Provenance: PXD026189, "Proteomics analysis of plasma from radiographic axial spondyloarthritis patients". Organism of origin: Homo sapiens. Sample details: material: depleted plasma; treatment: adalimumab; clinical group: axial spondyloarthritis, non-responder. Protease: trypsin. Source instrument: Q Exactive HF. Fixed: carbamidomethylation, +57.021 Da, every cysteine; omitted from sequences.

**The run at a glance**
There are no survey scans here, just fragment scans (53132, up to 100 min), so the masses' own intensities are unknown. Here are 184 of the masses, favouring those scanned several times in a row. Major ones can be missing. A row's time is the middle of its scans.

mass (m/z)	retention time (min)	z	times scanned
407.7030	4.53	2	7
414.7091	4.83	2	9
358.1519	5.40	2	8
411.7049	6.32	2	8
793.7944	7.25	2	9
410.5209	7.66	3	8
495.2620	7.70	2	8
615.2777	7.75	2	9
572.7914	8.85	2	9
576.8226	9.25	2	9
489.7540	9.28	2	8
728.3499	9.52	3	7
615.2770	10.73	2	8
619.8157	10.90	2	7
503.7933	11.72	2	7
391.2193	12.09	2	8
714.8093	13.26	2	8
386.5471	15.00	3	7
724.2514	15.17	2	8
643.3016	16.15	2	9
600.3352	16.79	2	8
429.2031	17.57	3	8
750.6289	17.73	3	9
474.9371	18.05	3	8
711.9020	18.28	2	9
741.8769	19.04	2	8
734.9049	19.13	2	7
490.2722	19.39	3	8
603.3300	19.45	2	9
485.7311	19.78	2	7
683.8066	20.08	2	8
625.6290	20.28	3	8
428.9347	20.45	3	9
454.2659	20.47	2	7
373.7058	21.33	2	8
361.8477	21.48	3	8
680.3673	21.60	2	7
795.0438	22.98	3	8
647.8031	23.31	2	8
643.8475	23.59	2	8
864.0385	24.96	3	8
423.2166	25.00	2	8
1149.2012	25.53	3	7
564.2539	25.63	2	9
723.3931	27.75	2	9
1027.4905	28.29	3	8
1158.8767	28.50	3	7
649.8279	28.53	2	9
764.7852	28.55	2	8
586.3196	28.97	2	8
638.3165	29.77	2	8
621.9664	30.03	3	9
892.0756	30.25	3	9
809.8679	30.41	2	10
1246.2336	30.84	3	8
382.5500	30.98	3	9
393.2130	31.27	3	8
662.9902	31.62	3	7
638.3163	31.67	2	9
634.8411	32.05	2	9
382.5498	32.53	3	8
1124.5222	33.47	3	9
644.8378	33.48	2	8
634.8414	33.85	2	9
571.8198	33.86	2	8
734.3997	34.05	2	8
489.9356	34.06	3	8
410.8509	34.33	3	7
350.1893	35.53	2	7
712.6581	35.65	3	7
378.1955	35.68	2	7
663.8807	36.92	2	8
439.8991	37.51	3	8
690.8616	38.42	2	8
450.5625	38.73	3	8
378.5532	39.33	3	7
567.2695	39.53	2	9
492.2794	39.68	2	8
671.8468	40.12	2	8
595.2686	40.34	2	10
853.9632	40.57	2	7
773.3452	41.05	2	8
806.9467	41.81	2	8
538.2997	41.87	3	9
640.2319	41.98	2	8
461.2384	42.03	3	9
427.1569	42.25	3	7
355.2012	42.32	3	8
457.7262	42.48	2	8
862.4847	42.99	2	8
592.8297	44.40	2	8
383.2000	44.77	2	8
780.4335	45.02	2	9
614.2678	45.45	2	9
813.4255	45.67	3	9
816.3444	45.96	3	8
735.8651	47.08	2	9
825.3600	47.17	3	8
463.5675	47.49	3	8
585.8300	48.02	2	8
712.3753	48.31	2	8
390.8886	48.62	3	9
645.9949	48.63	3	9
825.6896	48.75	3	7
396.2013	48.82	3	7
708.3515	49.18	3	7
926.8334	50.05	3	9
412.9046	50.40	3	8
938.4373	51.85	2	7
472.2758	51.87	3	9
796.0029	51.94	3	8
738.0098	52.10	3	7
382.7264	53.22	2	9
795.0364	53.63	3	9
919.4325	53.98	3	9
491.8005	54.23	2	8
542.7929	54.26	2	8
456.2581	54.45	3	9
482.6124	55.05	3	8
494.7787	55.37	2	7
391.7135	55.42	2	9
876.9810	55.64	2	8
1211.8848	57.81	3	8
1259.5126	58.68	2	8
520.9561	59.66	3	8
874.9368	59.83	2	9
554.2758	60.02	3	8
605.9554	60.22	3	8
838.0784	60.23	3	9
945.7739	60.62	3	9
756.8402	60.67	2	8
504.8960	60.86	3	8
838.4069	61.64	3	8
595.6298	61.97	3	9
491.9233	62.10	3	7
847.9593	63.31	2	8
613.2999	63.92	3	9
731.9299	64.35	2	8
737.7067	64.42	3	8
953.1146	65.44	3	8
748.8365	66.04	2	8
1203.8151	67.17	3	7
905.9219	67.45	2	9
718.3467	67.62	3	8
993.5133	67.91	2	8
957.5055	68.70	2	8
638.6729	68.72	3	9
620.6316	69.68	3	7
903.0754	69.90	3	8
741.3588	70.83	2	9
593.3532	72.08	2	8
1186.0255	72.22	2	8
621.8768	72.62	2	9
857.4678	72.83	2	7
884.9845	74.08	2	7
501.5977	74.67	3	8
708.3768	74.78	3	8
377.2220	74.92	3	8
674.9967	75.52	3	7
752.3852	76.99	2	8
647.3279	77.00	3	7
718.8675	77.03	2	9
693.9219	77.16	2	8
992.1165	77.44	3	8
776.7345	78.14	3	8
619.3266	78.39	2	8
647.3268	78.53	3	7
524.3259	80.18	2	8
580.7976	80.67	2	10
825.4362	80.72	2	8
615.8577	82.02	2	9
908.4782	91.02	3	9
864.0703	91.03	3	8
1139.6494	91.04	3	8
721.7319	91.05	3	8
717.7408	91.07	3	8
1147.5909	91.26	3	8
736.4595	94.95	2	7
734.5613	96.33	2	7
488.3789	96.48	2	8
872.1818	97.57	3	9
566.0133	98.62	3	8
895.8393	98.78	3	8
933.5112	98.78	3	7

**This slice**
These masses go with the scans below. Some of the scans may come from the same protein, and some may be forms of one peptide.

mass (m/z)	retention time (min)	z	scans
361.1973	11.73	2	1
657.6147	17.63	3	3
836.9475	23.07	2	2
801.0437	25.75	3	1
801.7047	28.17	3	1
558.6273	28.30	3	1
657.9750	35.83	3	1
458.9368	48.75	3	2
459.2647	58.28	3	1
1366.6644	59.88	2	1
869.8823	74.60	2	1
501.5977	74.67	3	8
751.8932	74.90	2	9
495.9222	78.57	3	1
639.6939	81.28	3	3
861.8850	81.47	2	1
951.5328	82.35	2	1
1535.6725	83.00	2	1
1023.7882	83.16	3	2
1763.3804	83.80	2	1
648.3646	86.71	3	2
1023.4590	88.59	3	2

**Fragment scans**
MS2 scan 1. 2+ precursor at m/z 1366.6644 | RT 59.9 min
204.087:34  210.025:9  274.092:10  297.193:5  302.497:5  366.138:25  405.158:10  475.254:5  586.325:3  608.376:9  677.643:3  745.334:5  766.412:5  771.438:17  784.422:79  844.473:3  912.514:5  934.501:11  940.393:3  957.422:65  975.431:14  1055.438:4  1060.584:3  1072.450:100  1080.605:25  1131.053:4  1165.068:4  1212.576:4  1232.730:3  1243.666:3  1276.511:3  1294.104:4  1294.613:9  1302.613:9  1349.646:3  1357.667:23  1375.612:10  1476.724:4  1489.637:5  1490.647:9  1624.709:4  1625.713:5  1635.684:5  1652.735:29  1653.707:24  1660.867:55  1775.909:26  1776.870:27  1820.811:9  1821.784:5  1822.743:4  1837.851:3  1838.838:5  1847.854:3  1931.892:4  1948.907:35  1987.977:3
ID: CPFPSRPDN(+0.98)GFVNYPAKPTLYYK (strong)
Interpreted peaks: y(4) at 586.325; y(6) at 784.422; y(7) at 912.514; y(9) at 1080.605; y(10) at 1243.666; y(14) at 1660.867; y(15) at 1775.909; y(17) at 1987.977; b(3) at 405.158; b(6) at 745.334; b(8) at 957.422; b(9) at 1072.450; b(12) at 1375.612; b(13) at 1489.637; b(14) at 1652.735; b(16) at 1820.811; b(17) at 1948.907; y(6)-H2O at 766.412; b(8)-NH3 at 940.393; b(9)-NH3 at 1055.438; b(14)-NH3 at 1635.684; b(17)-NH3 at 1931.892; a(14) at 1624.709; precursor-H2O^2+ at 1357.667; PAK internal at 297.193; PTLY internal at 475.254; PAKPTL internal at 608.376; a(14) isotope at 1625.713

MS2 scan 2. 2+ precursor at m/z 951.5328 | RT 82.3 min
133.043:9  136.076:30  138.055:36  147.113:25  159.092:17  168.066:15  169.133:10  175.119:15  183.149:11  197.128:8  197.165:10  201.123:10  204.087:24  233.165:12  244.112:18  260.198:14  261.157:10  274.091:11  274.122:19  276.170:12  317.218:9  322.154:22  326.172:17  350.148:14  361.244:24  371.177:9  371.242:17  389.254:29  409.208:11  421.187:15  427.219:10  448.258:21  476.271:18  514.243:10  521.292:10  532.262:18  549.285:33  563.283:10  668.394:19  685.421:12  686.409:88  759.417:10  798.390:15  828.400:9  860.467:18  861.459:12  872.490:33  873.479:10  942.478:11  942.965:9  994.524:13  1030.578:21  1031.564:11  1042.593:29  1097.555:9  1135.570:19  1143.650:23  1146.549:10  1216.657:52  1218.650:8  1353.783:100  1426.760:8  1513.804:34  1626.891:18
ID: KFICPLTGLWPIN(+0.98)TLK (very strong)
Interpreted peaks: y(1) at 147.113; y(2) at 260.198; y(3) at 361.244; y(4) at 476.271; y(6) at 686.409; y(7) at 872.490; y(9) at 1042.593; y(10) at 1143.650; y(12) at 1353.783; y(13) at 1513.804; y(14) at 1626.891; b(2) at 276.170; b(3) at 389.254; b(4) at 549.285; b(6) at 759.417; b(7) at 860.467; b(9) at 1030.578; b(10) at 1216.657; y(6)-H2O at 668.394; b(3)-H2O at 371.242; b(4)-NH3 at 532.262; a(4) at 521.292; FI-CO internal at 233.165; FI internal at 261.157; IC internal at 274.122; PIN(+0.98) internal at 326.172; ICP internal at 371.177; FIC internal at 421.187; PIN(+0.98)T internal at 427.219; Imm-C(cam) at 133.043; Imm-W at 159.092

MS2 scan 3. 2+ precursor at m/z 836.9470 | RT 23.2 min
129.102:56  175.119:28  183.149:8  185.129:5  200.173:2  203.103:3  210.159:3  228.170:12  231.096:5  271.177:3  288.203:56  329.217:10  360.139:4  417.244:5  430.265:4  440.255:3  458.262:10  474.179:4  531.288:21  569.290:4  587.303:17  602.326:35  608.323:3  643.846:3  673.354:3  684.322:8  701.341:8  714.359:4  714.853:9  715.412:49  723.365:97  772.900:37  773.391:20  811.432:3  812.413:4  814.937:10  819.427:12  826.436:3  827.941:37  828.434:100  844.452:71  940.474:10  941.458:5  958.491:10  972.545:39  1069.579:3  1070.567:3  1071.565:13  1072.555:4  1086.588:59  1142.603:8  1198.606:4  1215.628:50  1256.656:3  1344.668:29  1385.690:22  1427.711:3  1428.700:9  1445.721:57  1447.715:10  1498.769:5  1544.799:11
ID: KVTEENKELANELR (very strong)
Interpreted peaks: y(1) at 175.119; y(2) at 288.203; y(3) at 417.244; y(4) at 531.288; y(5) at 602.326; y(6) at 715.412; y(7) at 844.452; y(8) at 972.545; y(9) at 1086.588; y(10) at 1215.628; y(10)^2+ at 608.323; y(11) at 1344.668; y(12) at 1445.721; y(12)^2+ at 723.365; y(13) at 1544.799; y(13)^2+ at 772.900; b(2) at 228.170; b(3) at 329.217; b(4) at 458.262; b(5) at 587.303; b(6) at 701.341; b(8) at 958.491; b(9) at 1071.565; b(10) at 1142.603; b(11) at 1256.656; b(12) at 1385.690; b(13) at 1498.769; y(2)-NH3 at 271.177; y(7)-H2O at 826.436; y(10)-NH3 at 1198.606; y(12)-H2O at 1427.711; y(12)-NH3 at 1428.700; y(12)-H2O^2+ at 714.359; y(12)-NH3^2+ at 714.853; b(2)-H2O at 210.159; b(4)-H2O at 440.255; b(5)-H2O at 569.290; b(6)-NH3 at 684.322; b(7)-H2O at 811.432; b(7)-NH3 at 812.413; b(8)-H2O at 940.474; b(8)-NH3 at 941.458; a(2) at 200.173; a(4) at 430.265; a(6) at 673.354; precursor-H2O^2+ at 827.941; precursor-NH3^2+ at 828.434; LA internal at 185.129; TE-CO internal at 203.103; TE internal at 231.096; TEE internal at 360.139; TEEN internal at 474.179

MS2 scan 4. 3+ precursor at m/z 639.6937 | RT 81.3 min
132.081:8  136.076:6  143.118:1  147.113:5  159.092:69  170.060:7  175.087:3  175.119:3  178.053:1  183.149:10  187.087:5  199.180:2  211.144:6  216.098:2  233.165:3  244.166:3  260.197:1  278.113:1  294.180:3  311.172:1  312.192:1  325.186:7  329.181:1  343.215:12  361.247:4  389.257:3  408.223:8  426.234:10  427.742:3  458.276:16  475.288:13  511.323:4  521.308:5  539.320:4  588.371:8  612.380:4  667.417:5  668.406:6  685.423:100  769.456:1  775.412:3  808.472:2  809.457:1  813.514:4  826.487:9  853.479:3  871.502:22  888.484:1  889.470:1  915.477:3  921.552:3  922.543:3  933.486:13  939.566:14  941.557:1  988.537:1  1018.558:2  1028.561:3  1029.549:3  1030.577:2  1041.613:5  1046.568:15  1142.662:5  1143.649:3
Relative to scan 2, the neutral mass is about 15.01 Da heavier. Shared peaks include scan 2's b(3), y(1), y(2) and y(3).
ID: KFICP(+15.99)LTGLWPINTLK (moderate)
Interpreted peaks: y(1) at 147.113; y(2) at 260.197; y(3) at 361.247; y(4) at 475.288; y(5) at 588.371; y(6) at 685.423; y(6)^2+ at 343.215; y(7) at 871.502; y(9) at 1041.613; y(9)^2+ at 521.308; y(10) at 1142.662; b(3) at 389.257; b(6) at 775.412; b(8) at 933.486; b(9) at 1046.568; y(6)-H2O at 667.417; y(7)-NH3^2+ at 427.742; b(8)-H2O at 915.477; b(9)-H2O at 1028.561; b(9)-NH3 at 1029.549; PI-CO internal at 183.149; PI internal at 211.144; NT internal at 216.098; INT-H2O internal at 311.172; PIN internal at 325.186; INT internal at 329.181; PINT internal at 426.234; PINTL internal at 539.320; Imm-W at 159.092

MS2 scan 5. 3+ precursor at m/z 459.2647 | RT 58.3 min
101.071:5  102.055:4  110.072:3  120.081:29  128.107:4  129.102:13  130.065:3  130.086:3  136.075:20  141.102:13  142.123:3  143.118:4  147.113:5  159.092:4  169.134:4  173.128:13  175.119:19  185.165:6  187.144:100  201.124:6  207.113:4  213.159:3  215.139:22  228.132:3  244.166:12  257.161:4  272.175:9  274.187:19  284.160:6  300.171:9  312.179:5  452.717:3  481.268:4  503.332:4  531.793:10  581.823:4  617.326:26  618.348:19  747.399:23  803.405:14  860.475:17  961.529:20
ID: TIVTTLQ(+0.98)DSIRK (very strong)
Interpreted peaks: y(1) at 147.113; y(4) at 503.332; y(6) at 747.399; y(7) at 860.475; y(8) at 961.529; y(8)^2+ at 481.268; y(9)^2+ at 531.793; b(2) at 215.139; y(1)-H2O at 129.102; y(1)-NH3 at 130.086; a(2) at 187.144; VT-CO internal at 173.128; IV-CO internal at 185.165; VT internal at 201.124; IV internal at 213.159

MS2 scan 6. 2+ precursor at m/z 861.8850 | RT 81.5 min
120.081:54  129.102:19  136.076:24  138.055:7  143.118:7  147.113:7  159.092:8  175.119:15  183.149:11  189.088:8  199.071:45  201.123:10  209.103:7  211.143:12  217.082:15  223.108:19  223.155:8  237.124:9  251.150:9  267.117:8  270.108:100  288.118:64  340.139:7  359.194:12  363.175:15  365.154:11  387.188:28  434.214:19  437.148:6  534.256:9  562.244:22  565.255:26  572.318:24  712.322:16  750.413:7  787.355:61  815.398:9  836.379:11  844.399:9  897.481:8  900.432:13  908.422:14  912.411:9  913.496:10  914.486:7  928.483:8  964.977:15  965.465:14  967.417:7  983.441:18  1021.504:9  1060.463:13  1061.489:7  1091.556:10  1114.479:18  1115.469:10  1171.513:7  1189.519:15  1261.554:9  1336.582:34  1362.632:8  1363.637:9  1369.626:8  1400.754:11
ID: DTAVFECLPQHAMFG (very strong)
Interpreted peaks: y(2) at 223.108; y(5) at 562.244; y(7) at 787.355; y(8) at 900.432; y(9) at 1060.463; y(10) at 1189.519; y(11) at 1336.582; b(2) at 217.082; b(3) at 288.118; b(4) at 387.188; b(5) at 534.256; b(12) at 1369.626; b(2)-H2O at 199.071; b(3)-H2O at 270.108; a(2) at 189.088; a(4) at 359.194; LP-CO internal at 183.149; HA internal at 209.103; LP internal at 211.143; PQH internal at 363.175; PQHA internal at 434.214; FEC internal at 437.148; PQHAM internal at 565.255; PQHAMF internal at 712.322; Imm-F at 120.081

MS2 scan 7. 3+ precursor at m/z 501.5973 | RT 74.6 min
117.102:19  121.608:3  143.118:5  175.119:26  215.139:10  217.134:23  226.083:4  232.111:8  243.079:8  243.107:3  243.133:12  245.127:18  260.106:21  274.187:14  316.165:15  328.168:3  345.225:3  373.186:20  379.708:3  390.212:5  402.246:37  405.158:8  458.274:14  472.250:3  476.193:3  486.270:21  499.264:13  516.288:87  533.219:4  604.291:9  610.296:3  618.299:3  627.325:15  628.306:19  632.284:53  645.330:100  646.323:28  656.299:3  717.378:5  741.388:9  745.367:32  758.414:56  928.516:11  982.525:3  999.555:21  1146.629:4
ID: VCPFAGILENGAVR (very strong)
Interpreted peaks: y(1) at 175.119; y(2) at 274.187; y(3) at 345.225; y(4) at 402.246; y(5) at 516.288; y(6) at 645.330; y(7) at 758.414; y(7)^2+ at 379.708; y(9) at 928.516; y(10) at 999.555; y(11) at 1146.629; b(2) at 260.106; b(6) at 632.284; b(7) at 745.367; y(5)-NH3 at 499.264; y(6)-H2O at 627.325; y(6)-NH3 at 628.306; y(7)-NH3 at 741.388; y(10)-NH3 at 982.525; a(2) at 232.111; a(6) at 604.291; a(7) at 717.378; LE-CO internal at 215.139; PF-CO internal at 217.134; NGA internal at 243.107; LE internal at 243.133; PF internal at 245.127; PFA internal at 316.165; PFAG internal at 373.186; CPF internal at 405.158; CPFA internal at 476.193; PFAGI internal at 486.270

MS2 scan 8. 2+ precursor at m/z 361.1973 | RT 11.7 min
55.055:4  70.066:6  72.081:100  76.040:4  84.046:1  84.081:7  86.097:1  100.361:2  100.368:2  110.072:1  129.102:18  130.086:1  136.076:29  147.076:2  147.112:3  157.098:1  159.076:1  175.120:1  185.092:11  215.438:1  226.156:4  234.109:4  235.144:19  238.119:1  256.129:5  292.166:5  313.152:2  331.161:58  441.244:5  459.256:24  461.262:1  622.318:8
ID: VYKPSAG (very strong)
Interpreted peaks: y(1) at 76.040; y(2) at 147.076; y(3) at 234.109; y(4) at 331.161; y(5) at 459.256; y(6) at 622.318; y(4)-H2O at 313.152; y(5)-H2O at 441.244; a(2) at 235.144; PS-CO internal at 157.098; SA internal at 159.076; PS internal at 185.092; KP internal at 226.156; PSA-H2O internal at 238.119; PSA internal at 256.129; YK internal at 292.166; Imm-P at 70.066; Imm-V at 72.081; Imm-K-NH3 at 84.081; Imm-Y at 136.076

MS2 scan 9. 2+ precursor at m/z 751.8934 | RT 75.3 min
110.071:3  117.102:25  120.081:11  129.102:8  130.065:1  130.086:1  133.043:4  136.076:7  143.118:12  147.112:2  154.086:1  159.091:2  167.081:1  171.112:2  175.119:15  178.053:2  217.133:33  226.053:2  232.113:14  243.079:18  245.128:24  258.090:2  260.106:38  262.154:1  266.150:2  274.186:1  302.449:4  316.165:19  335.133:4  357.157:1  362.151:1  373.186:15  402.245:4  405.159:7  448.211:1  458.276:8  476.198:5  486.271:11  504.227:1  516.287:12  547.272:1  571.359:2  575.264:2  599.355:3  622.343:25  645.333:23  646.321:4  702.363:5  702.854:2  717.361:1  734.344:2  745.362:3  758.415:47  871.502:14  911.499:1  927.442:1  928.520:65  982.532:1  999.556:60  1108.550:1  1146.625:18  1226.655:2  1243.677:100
Same neutral mass as scan 7, at another charge. Recurring here: that scan's y(2), y(4), y(5), y(6), y(7), y(9), y(10) and y(11).
ID: VCPFAGILENGAVR (very strong)
Interpreted peaks: y(1) at 175.119; y(2) at 274.186; y(4) at 402.245; y(5) at 516.287; y(6) at 645.333; y(7) at 758.415; y(8) at 871.502; y(9) at 928.520; y(10) at 999.556; y(11) at 1146.625; y(12) at 1243.677; y(12)^2+ at 622.343; y(13)^2+ at 702.363; b(2) at 260.106; b(3) at 357.157; b(4) at 504.227; b(5) at 575.264; b(7) at 745.362; y(9)-NH3 at 911.499; y(10)-NH3 at 982.532; y(12)-NH3 at 1226.655; a(2) at 232.113; a(5) at 547.272; GI-CO internal at 143.118; GI internal at 171.112; PF-CO internal at 217.133; PF internal at 245.128; CP internal at 258.090; PFA internal at 316.165; PFAG internal at 373.186; CPF internal at 405.159; CPFA internal at 476.198; PFAGI internal at 486.271; PFAGIL internal at 599.355; Imm-F at 120.081; Imm-C(cam) at 133.043

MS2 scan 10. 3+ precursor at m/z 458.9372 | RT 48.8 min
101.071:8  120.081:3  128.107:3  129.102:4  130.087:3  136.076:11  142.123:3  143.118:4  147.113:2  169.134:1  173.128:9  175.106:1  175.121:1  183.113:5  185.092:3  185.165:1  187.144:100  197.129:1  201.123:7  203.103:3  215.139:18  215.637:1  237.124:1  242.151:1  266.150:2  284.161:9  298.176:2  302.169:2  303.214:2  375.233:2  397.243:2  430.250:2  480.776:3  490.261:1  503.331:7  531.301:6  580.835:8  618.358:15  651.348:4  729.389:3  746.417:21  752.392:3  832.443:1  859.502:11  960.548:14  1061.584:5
Against scan 5, this peptide measures about 0.98 Da lighter. Shared peaks include that scan's b(2), y(1) and y(4). Shifted by that mass, divided by the ion's charge: that scan's y(6) to 746.417, y(7) to 859.502, y(8) to 960.548, y(8)^2+ to 480.776, y(9)^2+ to 531.301.
ID: TIVTTLQDSIRK (very strong)
Interpreted peaks: y(1) at 147.113; y(2) at 303.214; y(4) at 503.331; y(5) at 618.358; y(6) at 746.417; y(7) at 859.502; y(7)^2+ at 430.250; y(8) at 960.548; y(8)^2+ at 480.776; y(9)^2+ at 531.301; y(10)^2+ at 580.835; b(2) at 215.139; y(1)-H2O at 129.102; y(1)-NH3 at 130.087; y(6)-NH3 at 729.389; b(2)-H2O at 197.129; b(4)-H2O at 397.243; a(2) at 187.144; VT-CO internal at 173.128; TT-CO internal at 175.106; VT-H2O internal at 183.113; TT-H2O internal at 185.092; VT internal at 201.123; TT internal at 203.103; LQ internal at 242.151; VTT-H2O internal at 284.161; VTT internal at 302.169; Imm-Q at 101.071

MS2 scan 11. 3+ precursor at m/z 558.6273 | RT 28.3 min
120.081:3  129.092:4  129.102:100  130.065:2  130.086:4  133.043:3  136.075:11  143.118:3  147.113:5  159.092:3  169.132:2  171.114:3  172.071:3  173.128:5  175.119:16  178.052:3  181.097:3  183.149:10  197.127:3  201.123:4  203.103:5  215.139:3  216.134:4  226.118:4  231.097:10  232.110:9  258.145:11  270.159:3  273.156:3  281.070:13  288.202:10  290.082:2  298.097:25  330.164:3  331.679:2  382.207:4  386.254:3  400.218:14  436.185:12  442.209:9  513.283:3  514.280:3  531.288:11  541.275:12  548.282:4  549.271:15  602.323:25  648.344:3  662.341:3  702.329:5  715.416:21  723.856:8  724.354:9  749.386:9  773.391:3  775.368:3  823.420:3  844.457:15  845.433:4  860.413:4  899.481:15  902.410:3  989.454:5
Relative to scan 3, this peptide measures about 0.98 Da heavier. The peaks in common include that scan's y(1), y(2), y(4), y(5), y(6) and y(7). Moved by the same mass, divided by the ion's charge: scan 3's b(6) to 702.329, y(12)^2+ to 723.856, y(13)^2+ to 773.391.
ID: KVTEEN(+0.98)KELANELR (strong)
Interpreted peaks: y(1) at 175.119; y(2) at 288.202; y(4) at 531.288; y(5) at 602.323; y(6) at 715.416; y(7) at 844.457; y(12)^2+ at 723.856; y(13)^2+ at 773.391; b(6) at 702.329; y(3)-NH3 at 400.218; y(4)-H2O at 513.283; VTE internal at 330.164; y(12)^2+ isotope at 724.354

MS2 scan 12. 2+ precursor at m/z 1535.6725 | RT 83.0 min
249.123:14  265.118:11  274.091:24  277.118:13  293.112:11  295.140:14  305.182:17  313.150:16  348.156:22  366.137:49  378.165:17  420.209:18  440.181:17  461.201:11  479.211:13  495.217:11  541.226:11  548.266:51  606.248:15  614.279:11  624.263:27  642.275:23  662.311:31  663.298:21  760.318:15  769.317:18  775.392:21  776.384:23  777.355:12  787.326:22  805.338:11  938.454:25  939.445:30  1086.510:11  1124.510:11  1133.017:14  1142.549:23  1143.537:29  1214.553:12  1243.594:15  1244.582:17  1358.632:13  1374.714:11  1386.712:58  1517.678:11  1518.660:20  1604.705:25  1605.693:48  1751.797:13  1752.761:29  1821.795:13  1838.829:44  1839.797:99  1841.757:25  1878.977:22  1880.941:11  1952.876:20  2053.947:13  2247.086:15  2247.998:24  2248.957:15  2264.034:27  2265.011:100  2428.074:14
ID: YTTFEYPNTISFSCNTGFYLN(+0.98)GADSAK selected as M+1 (strong)
Interpreted peaks: y(3) at 305.182; y(4) at 420.209; y(6) at 548.266; y(7) at 663.298; y(8) at 776.384; y(9) at 939.445; y(10) at 1086.510; y(11) at 1143.537; y(12) at 1244.582; y(13) at 1358.632; y(14) at 1518.660; y(15) at 1605.693; y(16) at 1752.761; y(17) at 1839.797; y(18) at 1952.876; y(19) at 2053.947; y(21) at 2265.011; y(21)^2+ at 1133.017; y(22) at 2428.074; y(22)^2+ at 1214.553; b(2) at 265.118; b(5) at 642.275; b(6) at 805.338; y(17)-H2O at 1821.795; y(21)-NH3 at 2247.998; y(21)-NH3^2+ at 1124.510; b(3)-H2O at 348.156; b(4)-H2O at 495.217; b(5)-H2O at 624.263; b(6)-H2O at 787.326; TF internal at 249.123; FE internal at 277.118; EY internal at 293.112; PNT-H2O internal at 295.140; PNT internal at 313.150; TFE internal at 378.165; FEY internal at 440.181

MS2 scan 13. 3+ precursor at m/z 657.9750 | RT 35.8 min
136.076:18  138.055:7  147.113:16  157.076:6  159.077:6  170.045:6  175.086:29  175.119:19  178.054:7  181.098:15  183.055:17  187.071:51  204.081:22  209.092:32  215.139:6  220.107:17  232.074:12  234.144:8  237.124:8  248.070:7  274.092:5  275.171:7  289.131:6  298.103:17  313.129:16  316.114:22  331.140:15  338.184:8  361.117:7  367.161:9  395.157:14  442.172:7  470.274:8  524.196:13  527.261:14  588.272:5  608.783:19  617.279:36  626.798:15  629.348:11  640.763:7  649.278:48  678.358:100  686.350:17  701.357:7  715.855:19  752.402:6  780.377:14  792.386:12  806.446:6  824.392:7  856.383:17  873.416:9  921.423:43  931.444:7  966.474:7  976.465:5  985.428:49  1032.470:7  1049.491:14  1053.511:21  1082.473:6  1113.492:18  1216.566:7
ID: EPGEEITYSCKPGYVSR (very strong)
Interpreted peaks: y(1) at 175.119; y(6) at 678.358; y(7) at 806.446; y(8) at 966.474; y(9) at 1053.511; y(9)^2+ at 527.261; y(10) at 1216.566; y(10)^2+ at 608.783; y(12)^2+ at 715.855; y(13)^2+ at 780.377; y(15)^2+ at 873.416; b(2)-H2O at 209.092; b(4)-H2O at 395.157; b(5)-H2O at 524.196; GEE-H2O internal at 298.103; GEE internal at 316.114; Imm-Y at 136.076

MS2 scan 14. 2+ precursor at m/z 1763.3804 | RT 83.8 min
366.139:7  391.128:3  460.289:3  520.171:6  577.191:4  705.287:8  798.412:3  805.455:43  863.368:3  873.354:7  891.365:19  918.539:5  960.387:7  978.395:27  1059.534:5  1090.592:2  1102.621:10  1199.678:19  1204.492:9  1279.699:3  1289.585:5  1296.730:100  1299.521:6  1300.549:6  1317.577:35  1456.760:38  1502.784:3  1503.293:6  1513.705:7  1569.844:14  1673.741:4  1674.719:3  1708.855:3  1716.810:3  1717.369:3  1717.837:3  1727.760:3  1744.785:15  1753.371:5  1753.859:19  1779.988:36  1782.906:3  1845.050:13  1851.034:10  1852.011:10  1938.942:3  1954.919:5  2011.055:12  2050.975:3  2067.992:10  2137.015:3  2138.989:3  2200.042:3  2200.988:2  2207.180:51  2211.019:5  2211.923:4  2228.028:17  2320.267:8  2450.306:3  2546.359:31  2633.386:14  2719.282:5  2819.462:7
ID: CTEEGKWSPELPVCAPIICPPPSIPTFATLR selected as M+2 (very strong)
Interpreted peaks: y(4) at 460.289; y(7) at 805.455; y(8) at 918.539; y(10) at 1102.621; y(11) at 1199.678; y(12) at 1296.730; y(13) at 1456.760; y(14) at 1569.844; y(16) at 1779.988; y(17) at 1851.034; y(18) at 2011.055; y(20) at 2207.180; y(21) at 2320.267; y(23) at 2546.359; y(24) at 2633.386; y(25) at 2819.462; y(27)^2+ at 1502.784; b(3) at 391.128; b(4) at 520.171; b(5) at 577.191; b(6) at 705.287; b(7) at 891.365; b(8) at 978.395; b(10) at 1204.492; b(11) at 1317.577; b(13) at 1513.705; b(14) at 1673.741; b(15) at 1744.785; b(17) at 1954.919; b(18) at 2067.992; b(19) at 2228.028; b(24) at 2719.282; y(12)-NH3 at 1279.699; b(7)-H2O at 873.354; b(8)-H2O at 960.387; b(11)-NH3 at 1300.549; b(15)-NH3 at 1727.760; b(18)-NH3 at 2050.975; b(19)-NH3 at 2211.019; a(7) at 863.368; a(11) at 1289.585; precursor-H2O^2+ at 1753.371; precursor-NH3^2+ at 1753.859; y(27)^2+ isotope at 1503.293

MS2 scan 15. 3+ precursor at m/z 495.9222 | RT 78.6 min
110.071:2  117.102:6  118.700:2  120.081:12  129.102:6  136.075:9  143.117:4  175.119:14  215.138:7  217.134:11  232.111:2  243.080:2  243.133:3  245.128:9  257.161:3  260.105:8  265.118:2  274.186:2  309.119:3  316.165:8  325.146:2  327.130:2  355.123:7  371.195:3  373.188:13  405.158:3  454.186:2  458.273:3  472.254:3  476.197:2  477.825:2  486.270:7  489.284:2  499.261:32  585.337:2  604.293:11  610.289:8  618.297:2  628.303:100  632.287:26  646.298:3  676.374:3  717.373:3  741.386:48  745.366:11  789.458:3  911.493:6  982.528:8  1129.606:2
Relative to scan 7, the neutral mass is about 17.03 Da lighter. Recurring here: that scan's b(2), b(6), b(7), y(1) and y(2). Shifted by that mass, divided by the ion's charge: that scan's y(5) to 499.261, y(6) to 628.303, y(7) to 741.386, y(7)^2+ to 371.195, y(9) to 911.493.
ID: VCPFAGILEN(-17.03)GAVR (moderate)
Interpreted peaks: y(1) at 175.119; y(2) at 274.186; y(5) at 499.261; y(6) at 628.303; y(7) at 741.386; y(7)^2+ at 371.195; y(9) at 911.493; y(10) at 982.528; y(11) at 1129.606; b(2) at 260.105; b(6) at 632.287; b(7) at 745.366; y(2)-NH3 at 257.161; y(6)-H2O at 610.289; a(2) at 232.111; a(6) at 604.293; a(7) at 717.373; LE-CO internal at 215.138; PF-CO internal at 217.134; LE internal at 243.133; PF internal at 245.128; PFA internal at 316.165; EN(-17.03)GA internal at 355.123; PFAG internal at 373.188; CPF internal at 405.158; CPFA internal at 476.197; PFAGI internal at 486.270; Imm-F at 120.081

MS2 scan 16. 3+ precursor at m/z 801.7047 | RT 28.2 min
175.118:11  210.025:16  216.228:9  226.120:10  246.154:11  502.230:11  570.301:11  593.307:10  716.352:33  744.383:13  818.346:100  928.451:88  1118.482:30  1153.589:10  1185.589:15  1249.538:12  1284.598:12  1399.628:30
ID: IRLCNSPSPQMN(+0.98)GKPCEGEAR selected as M+1 (strong)
Interpreted peaks: y(1) at 175.118; y(2) at 246.154; y(7) at 818.346; y(9)^2+ at 502.230; y(10) at 1118.482; y(11) at 1249.538; b(6) at 744.383; b(8) at 928.451; b(10) at 1153.589; b(11) at 1284.598; b(12) at 1399.628

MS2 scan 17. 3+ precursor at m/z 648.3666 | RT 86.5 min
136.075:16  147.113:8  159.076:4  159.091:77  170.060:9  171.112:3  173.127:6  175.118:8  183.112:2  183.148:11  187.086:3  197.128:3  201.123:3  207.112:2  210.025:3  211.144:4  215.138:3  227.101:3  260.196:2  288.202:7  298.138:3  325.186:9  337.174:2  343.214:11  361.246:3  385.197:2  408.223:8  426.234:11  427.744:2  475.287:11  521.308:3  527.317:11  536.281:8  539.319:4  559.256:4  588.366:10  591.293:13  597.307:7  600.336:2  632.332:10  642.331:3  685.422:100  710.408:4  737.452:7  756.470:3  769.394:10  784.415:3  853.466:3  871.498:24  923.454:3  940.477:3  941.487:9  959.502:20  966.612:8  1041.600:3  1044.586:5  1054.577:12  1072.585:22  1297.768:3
Against scan 2, the neutral mass is about 41.03 Da heavier. Recurring here: scan 2's y(1), y(2) and y(3).
ID: (+42.01)-KFICPLTGLWPINTLK (strong)
Interpreted peaks: y(1) at 147.113; y(2) at 260.196; y(3) at 361.246; y(4) at 475.287; y(5) at 588.366; y(6) at 685.422; y(6)^2+ at 343.214; y(7) at 871.498; y(9) at 1041.600; y(9)^2+ at 521.308; b(1) at 171.112; b(4) at 591.293; b(8) at 959.502; b(9) at 1072.585; y(7)-NH3^2+ at 427.744; b(6)-NH3 at 784.415; b(8)-H2O at 941.487; b(9)-H2O at 1054.577; a(9) at 1044.586; TG internal at 159.076; PL-CO internal at 183.148; LT-H2O internal at 197.128; PL internal at 211.144; LT internal at 215.138; PIN internal at 325.186; PINT internal at 426.234; PINTL internal at 539.319; Imm-W at 159.091

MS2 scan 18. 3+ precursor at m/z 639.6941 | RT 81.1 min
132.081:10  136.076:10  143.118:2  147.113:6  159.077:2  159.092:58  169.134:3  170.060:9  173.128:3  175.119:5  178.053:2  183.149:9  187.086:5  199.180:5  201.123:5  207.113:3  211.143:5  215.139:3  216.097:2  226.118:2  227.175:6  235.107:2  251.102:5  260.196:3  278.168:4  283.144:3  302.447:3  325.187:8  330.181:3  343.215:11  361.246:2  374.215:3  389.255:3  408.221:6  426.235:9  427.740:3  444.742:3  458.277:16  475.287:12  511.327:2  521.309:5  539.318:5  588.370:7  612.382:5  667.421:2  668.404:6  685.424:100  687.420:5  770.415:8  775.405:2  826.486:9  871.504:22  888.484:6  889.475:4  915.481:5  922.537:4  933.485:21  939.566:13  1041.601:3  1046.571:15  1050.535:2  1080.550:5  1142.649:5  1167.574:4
Against scan 2, this peptide measures about 15.01 Da heavier. Shared peaks include scan 2's b(3), y(1), y(2) and y(3).
ID: KFICP(+15.99)LTGLWPINTLK (moderate)
Interpreted peaks: y(1) at 147.113; y(2) at 260.196; y(3) at 361.246; y(4) at 475.287; y(5) at 588.370; y(6) at 685.424; y(6)^2+ at 343.215; y(7) at 871.504; y(9) at 1041.601; y(9)^2+ at 521.309; y(10) at 1142.649; b(3) at 389.255; b(8) at 933.485; b(9) at 1046.571; y(6)-H2O at 667.421; y(6)-NH3 at 668.404; y(7)-NH3^2+ at 427.740; b(8)-H2O at 915.481; TG internal at 159.077; PI-CO internal at 183.149; PI internal at 211.143; LT internal at 215.139; NT internal at 216.097; PIN internal at 325.187; PINT internal at 426.235; PINTL internal at 539.318; Imm-W at 159.092

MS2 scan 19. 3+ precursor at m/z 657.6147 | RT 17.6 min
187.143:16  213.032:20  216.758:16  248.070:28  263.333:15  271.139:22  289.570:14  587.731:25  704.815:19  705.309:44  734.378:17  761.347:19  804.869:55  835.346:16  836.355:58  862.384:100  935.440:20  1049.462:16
ID: SCDSLNN(+0.98)RCEGSSVQTR (weak) / SCDSLN(+0.98)NRCEGSSVQTR (very weak)
Positional isomers that this scan does not fully resolve.
Interpreted peaks (best match): y(7) at 734.378; y(12)^2+ at 704.815; y(13)^2+ at 761.347; y(14)^2+ at 804.869; y(15)^2+ at 862.384; b(2) at 248.070

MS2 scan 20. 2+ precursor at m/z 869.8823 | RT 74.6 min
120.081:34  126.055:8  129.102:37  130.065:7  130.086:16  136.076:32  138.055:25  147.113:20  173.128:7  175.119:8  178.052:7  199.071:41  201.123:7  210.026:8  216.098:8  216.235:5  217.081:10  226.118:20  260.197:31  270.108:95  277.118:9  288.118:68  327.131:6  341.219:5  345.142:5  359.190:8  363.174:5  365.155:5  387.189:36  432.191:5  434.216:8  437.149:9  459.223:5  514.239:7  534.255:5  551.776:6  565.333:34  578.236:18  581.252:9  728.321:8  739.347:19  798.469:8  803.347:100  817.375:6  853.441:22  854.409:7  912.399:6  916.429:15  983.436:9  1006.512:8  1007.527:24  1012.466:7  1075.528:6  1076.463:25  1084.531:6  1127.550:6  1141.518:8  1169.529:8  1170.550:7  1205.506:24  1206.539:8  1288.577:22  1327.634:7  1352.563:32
Compared with scan 6, this peptide measures about 15.99 Da heavier. The peaks in common include that scan's b(2), b(3), b(4) and b(5). Shifted by that mass: that scan's y(5) to 578.236, y(7) to 803.347, y(8) to 916.429, y(9) to 1076.463, y(10) to 1205.506.
ID: DTAVFECLPQHAM(+15.99)FG (strong)
Interpreted peaks: y(5) at 578.236; y(7) at 803.347; y(8) at 916.429; y(9) at 1076.463; y(10) at 1205.506; y(11) at 1352.563; b(2) at 217.081; b(3) at 288.118; b(4) at 387.189; b(5) at 534.255; y(5)-CH4SO at 514.239; y(7)-CH4SO at 739.347; y(9)-CH4SO at 1012.466; y(11)-CH4SO at 1288.577; b(2)-H2O at 199.071; b(3)-H2O at 270.108; a(4) at 359.190; PQ internal at 226.118; FE internal at 277.118; PQH internal at 363.174; PQHA internal at 434.216; FEC internal at 437.149; PQHAM(+15.99) internal at 581.252; PQHAM(+15.99)F internal at 728.321; Imm-F at 120.081

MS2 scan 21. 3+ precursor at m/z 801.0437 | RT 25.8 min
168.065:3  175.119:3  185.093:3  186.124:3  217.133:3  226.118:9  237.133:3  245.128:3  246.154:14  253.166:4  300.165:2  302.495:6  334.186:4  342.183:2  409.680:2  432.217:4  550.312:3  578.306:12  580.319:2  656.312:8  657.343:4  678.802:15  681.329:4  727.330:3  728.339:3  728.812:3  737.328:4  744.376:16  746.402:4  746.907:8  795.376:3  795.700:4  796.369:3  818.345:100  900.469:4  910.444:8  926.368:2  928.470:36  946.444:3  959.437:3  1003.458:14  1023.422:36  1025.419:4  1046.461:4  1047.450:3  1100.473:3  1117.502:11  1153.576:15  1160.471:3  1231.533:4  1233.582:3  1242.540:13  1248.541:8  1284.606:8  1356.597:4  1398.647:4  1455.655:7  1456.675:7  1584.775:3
ID: IRLCNSPSPQMNGKPCEGEAR (very strong)
Interpreted peaks: y(1) at 175.119; y(2) at 246.154; y(4) at 432.217; y(7) at 818.345; y(7)^2+ at 409.680; y(8) at 946.444; y(9) at 1003.458; y(10) at 1117.502; y(11) at 1248.541; y(13)^2+ at 737.328; b(5) at 657.343; b(6) at 744.376; b(8) at 928.470; b(10) at 1153.576; b(11) at 1284.606; b(12) at 1398.647; b(13) at 1455.655; b(13)^2+ at 728.339; y(10)-NH3 at 1100.473; y(11)-NH3 at 1231.533; y(13)-NH3^2+ at 728.812; b(2)-NH3 at 253.166; b(8)-H2O at 910.444; a(8) at 900.469; precursor-NH3^3+ at 795.376; SP internal at 185.093; GK internal at 186.124; PQ internal at 226.118; NGK internal at 300.165; PQMNGK internal at 656.312

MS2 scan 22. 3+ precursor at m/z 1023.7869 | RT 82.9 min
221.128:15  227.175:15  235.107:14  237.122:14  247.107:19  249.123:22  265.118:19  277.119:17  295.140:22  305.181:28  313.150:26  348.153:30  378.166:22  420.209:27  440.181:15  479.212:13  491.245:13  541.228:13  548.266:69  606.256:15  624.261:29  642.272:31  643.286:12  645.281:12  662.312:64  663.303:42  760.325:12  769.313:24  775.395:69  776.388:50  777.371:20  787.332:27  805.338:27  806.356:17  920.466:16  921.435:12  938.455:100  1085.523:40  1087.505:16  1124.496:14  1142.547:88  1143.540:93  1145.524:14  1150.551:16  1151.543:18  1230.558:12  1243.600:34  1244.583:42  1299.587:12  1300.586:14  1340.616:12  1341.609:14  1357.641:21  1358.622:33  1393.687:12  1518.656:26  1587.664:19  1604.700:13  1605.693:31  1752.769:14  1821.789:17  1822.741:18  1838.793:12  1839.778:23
ID: YTTFEYPNTISFSCN(+0.98)TGFYLNGADSAK (strong)
Interpreted peaks: y(3) at 305.181; y(4) at 420.209; y(5) at 491.245; y(6) at 548.266; y(7) at 662.312; y(8) at 775.395; y(9) at 938.455; y(10) at 1085.523; y(11) at 1142.547; y(12) at 1243.600; y(13) at 1358.622; y(14) at 1518.656; y(15) at 1605.693; y(16) at 1752.769; y(17) at 1839.778; b(2) at 265.118; b(5) at 642.272; b(6) at 805.338; b(10) at 1230.558; y(7)-NH3 at 645.281; y(9)-NH3 at 921.435; y(13)-H2O at 1340.616; y(13)-NH3 at 1341.609; y(15)-H2O at 1587.664; y(17)-H2O at 1821.789; y(17)-NH3 at 1822.741; y(21)-NH3^2+ at 1124.496; b(2)-H2O at 247.107; b(3)-H2O at 348.153; b(5)-H2O at 624.261; b(6)-H2O at 787.332; b(11)-H2O at 1299.587; b(11)-NH3 at 1300.586; a(2) at 237.122; TF-CO internal at 221.128; SF internal at 235.107; TF internal at 249.123; FE internal at 277.119; PNT-H2O internal at 295.140; PNT internal at 313.150; TFE internal at 378.166; FEY internal at 440.181; TTFE internal at 479.212; TFEY internal at 541.228; y(11) isotope at 1143.540

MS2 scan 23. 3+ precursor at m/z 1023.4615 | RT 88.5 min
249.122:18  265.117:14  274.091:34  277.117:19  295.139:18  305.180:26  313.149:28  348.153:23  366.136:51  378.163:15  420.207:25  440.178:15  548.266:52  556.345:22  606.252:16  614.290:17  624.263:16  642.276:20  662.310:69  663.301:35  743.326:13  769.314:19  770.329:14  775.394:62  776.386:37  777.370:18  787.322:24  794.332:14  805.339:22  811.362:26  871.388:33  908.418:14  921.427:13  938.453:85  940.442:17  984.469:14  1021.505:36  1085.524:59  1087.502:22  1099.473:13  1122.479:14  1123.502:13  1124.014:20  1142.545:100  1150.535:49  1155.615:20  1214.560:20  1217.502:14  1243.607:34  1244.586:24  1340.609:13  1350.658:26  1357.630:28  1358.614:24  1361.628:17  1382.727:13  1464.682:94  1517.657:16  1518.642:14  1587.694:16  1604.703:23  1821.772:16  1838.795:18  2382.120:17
Compared with scan 22, this peptide measures about 0.98 Da lighter. The peaks in common include scan 22's y(4), y(6), y(7), y(8), y(9), y(10), y(11) and y(12). Shifted by that mass: scan 22's y(13) to 1357.630, y(14) to 1517.657, y(15) to 1604.703, y(17) to 1838.795.
ID: YTTFEYPNTISFSCNTGFYLNGADSAK (very strong)
Interpreted peaks: y(3) at 305.180; y(4) at 420.207; y(6) at 548.266; y(7) at 662.310; y(8) at 775.394; y(9) at 938.453; y(10) at 1085.524; y(11) at 1142.545; y(12) at 1243.607; y(13) at 1357.630; y(14) at 1517.657; y(15) at 1604.703; y(17) at 1838.795; b(2) at 265.117; b(5) at 642.276; b(6) at 805.339; b(12) at 1464.682; y(9)-NH3 at 921.427; y(13)-NH3 at 1340.609; y(15)-NH3 at 1587.694; y(15)-NH3^2+ at 794.332; y(17)-NH3 at 1821.772; y(21)-H2O^2+ at 1123.502; y(21)-NH3^2+ at 1124.014; b(3)-H2O at 348.153; b(5)-H2O at 624.263; b(6)-H2O at 787.322; b(9)-H2O at 1099.473; TF internal at 249.122; FE internal at 277.117; PNT-H2O internal at 295.139; PNT internal at 313.149; TFE internal at 378.163; FEY internal at 440.178

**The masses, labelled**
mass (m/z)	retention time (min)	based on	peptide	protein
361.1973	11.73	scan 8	VYKPSAG	APOH
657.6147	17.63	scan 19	SCDSLNN(+0.98)RCEGSSVQTR (site uncertain)	THBS1
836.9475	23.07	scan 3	KVTEENKELANELR	THBS1
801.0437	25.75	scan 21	IRLCNSPSPQMNGKPCEGEAR	THBS1
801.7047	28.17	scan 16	IRLCNSPSPQMN(+0.98)GKPCEGEAR selected as M+1	THBS1
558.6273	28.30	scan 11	KVTEEN(+0.98)KELANELR	THBS1
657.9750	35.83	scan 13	EPGEEITYSCKPGYVSR	APOH
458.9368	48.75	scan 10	TIVTTLQDSIRK	THBS1
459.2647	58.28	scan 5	TIVTTLQ(+0.98)DSIRK	THBS1
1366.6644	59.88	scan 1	CPFPSRPDN(+0.98)GFVNYPAKPTLYYK	APOH
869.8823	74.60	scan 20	DTAVFECLPQHAM(+15.99)FG	APOH
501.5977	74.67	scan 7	VCPFAGILENGAVR	APOH
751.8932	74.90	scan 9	VCPFAGILENGAVR	APOH
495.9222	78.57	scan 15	VCPFAGILEN(-17.03)GAVR (uncertain)	APOH, if the peptide is right
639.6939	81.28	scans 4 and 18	KFICP(+15.99)LTGLWPINTLK (uncertain)	APOH, if the peptide is right
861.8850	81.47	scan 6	DTAVFECLPQHAMFG	APOH
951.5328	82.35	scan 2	KFICPLTGLWPIN(+0.98)TLK	APOH
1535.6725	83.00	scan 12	YTTFEYPNTISFSCNTGFYLN(+0.98)GADSAK selected as M+1	APOH
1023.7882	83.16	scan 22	YTTFEYPNTISFSCN(+0.98)TGFYLNGADSAK	APOH
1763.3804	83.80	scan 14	CTEEGKWSPELPVCAPIICPPPSIPTFATLR selected as M+2	APOH
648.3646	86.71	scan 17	(+42.01)-KFICPLTGLWPINTLK	APOH
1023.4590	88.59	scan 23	YTTFEYPNTISFSCNTGFYLNGADSAK	APOH

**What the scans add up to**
- Scans 1, 2, 6, 7, 8, 9, 12, 13, 14, 17, 20, 22 and 23: 8 peptides of Beta-2-glycoprotein 1 (APOH, P02749). These scans cover residues 42-58, 63-78, 83-161, 168-182 and 205-227 of its 345 residues. Scans 4, 15 and 18 may belong here too.
- Scans 3, 5, 10, 11, 16, 19 and 21: 4 peptides of Thrombospondin-1 (THBS1, P07996). These scans cover residues 289-313, 405-421 and 459-479 of its 1170 residues.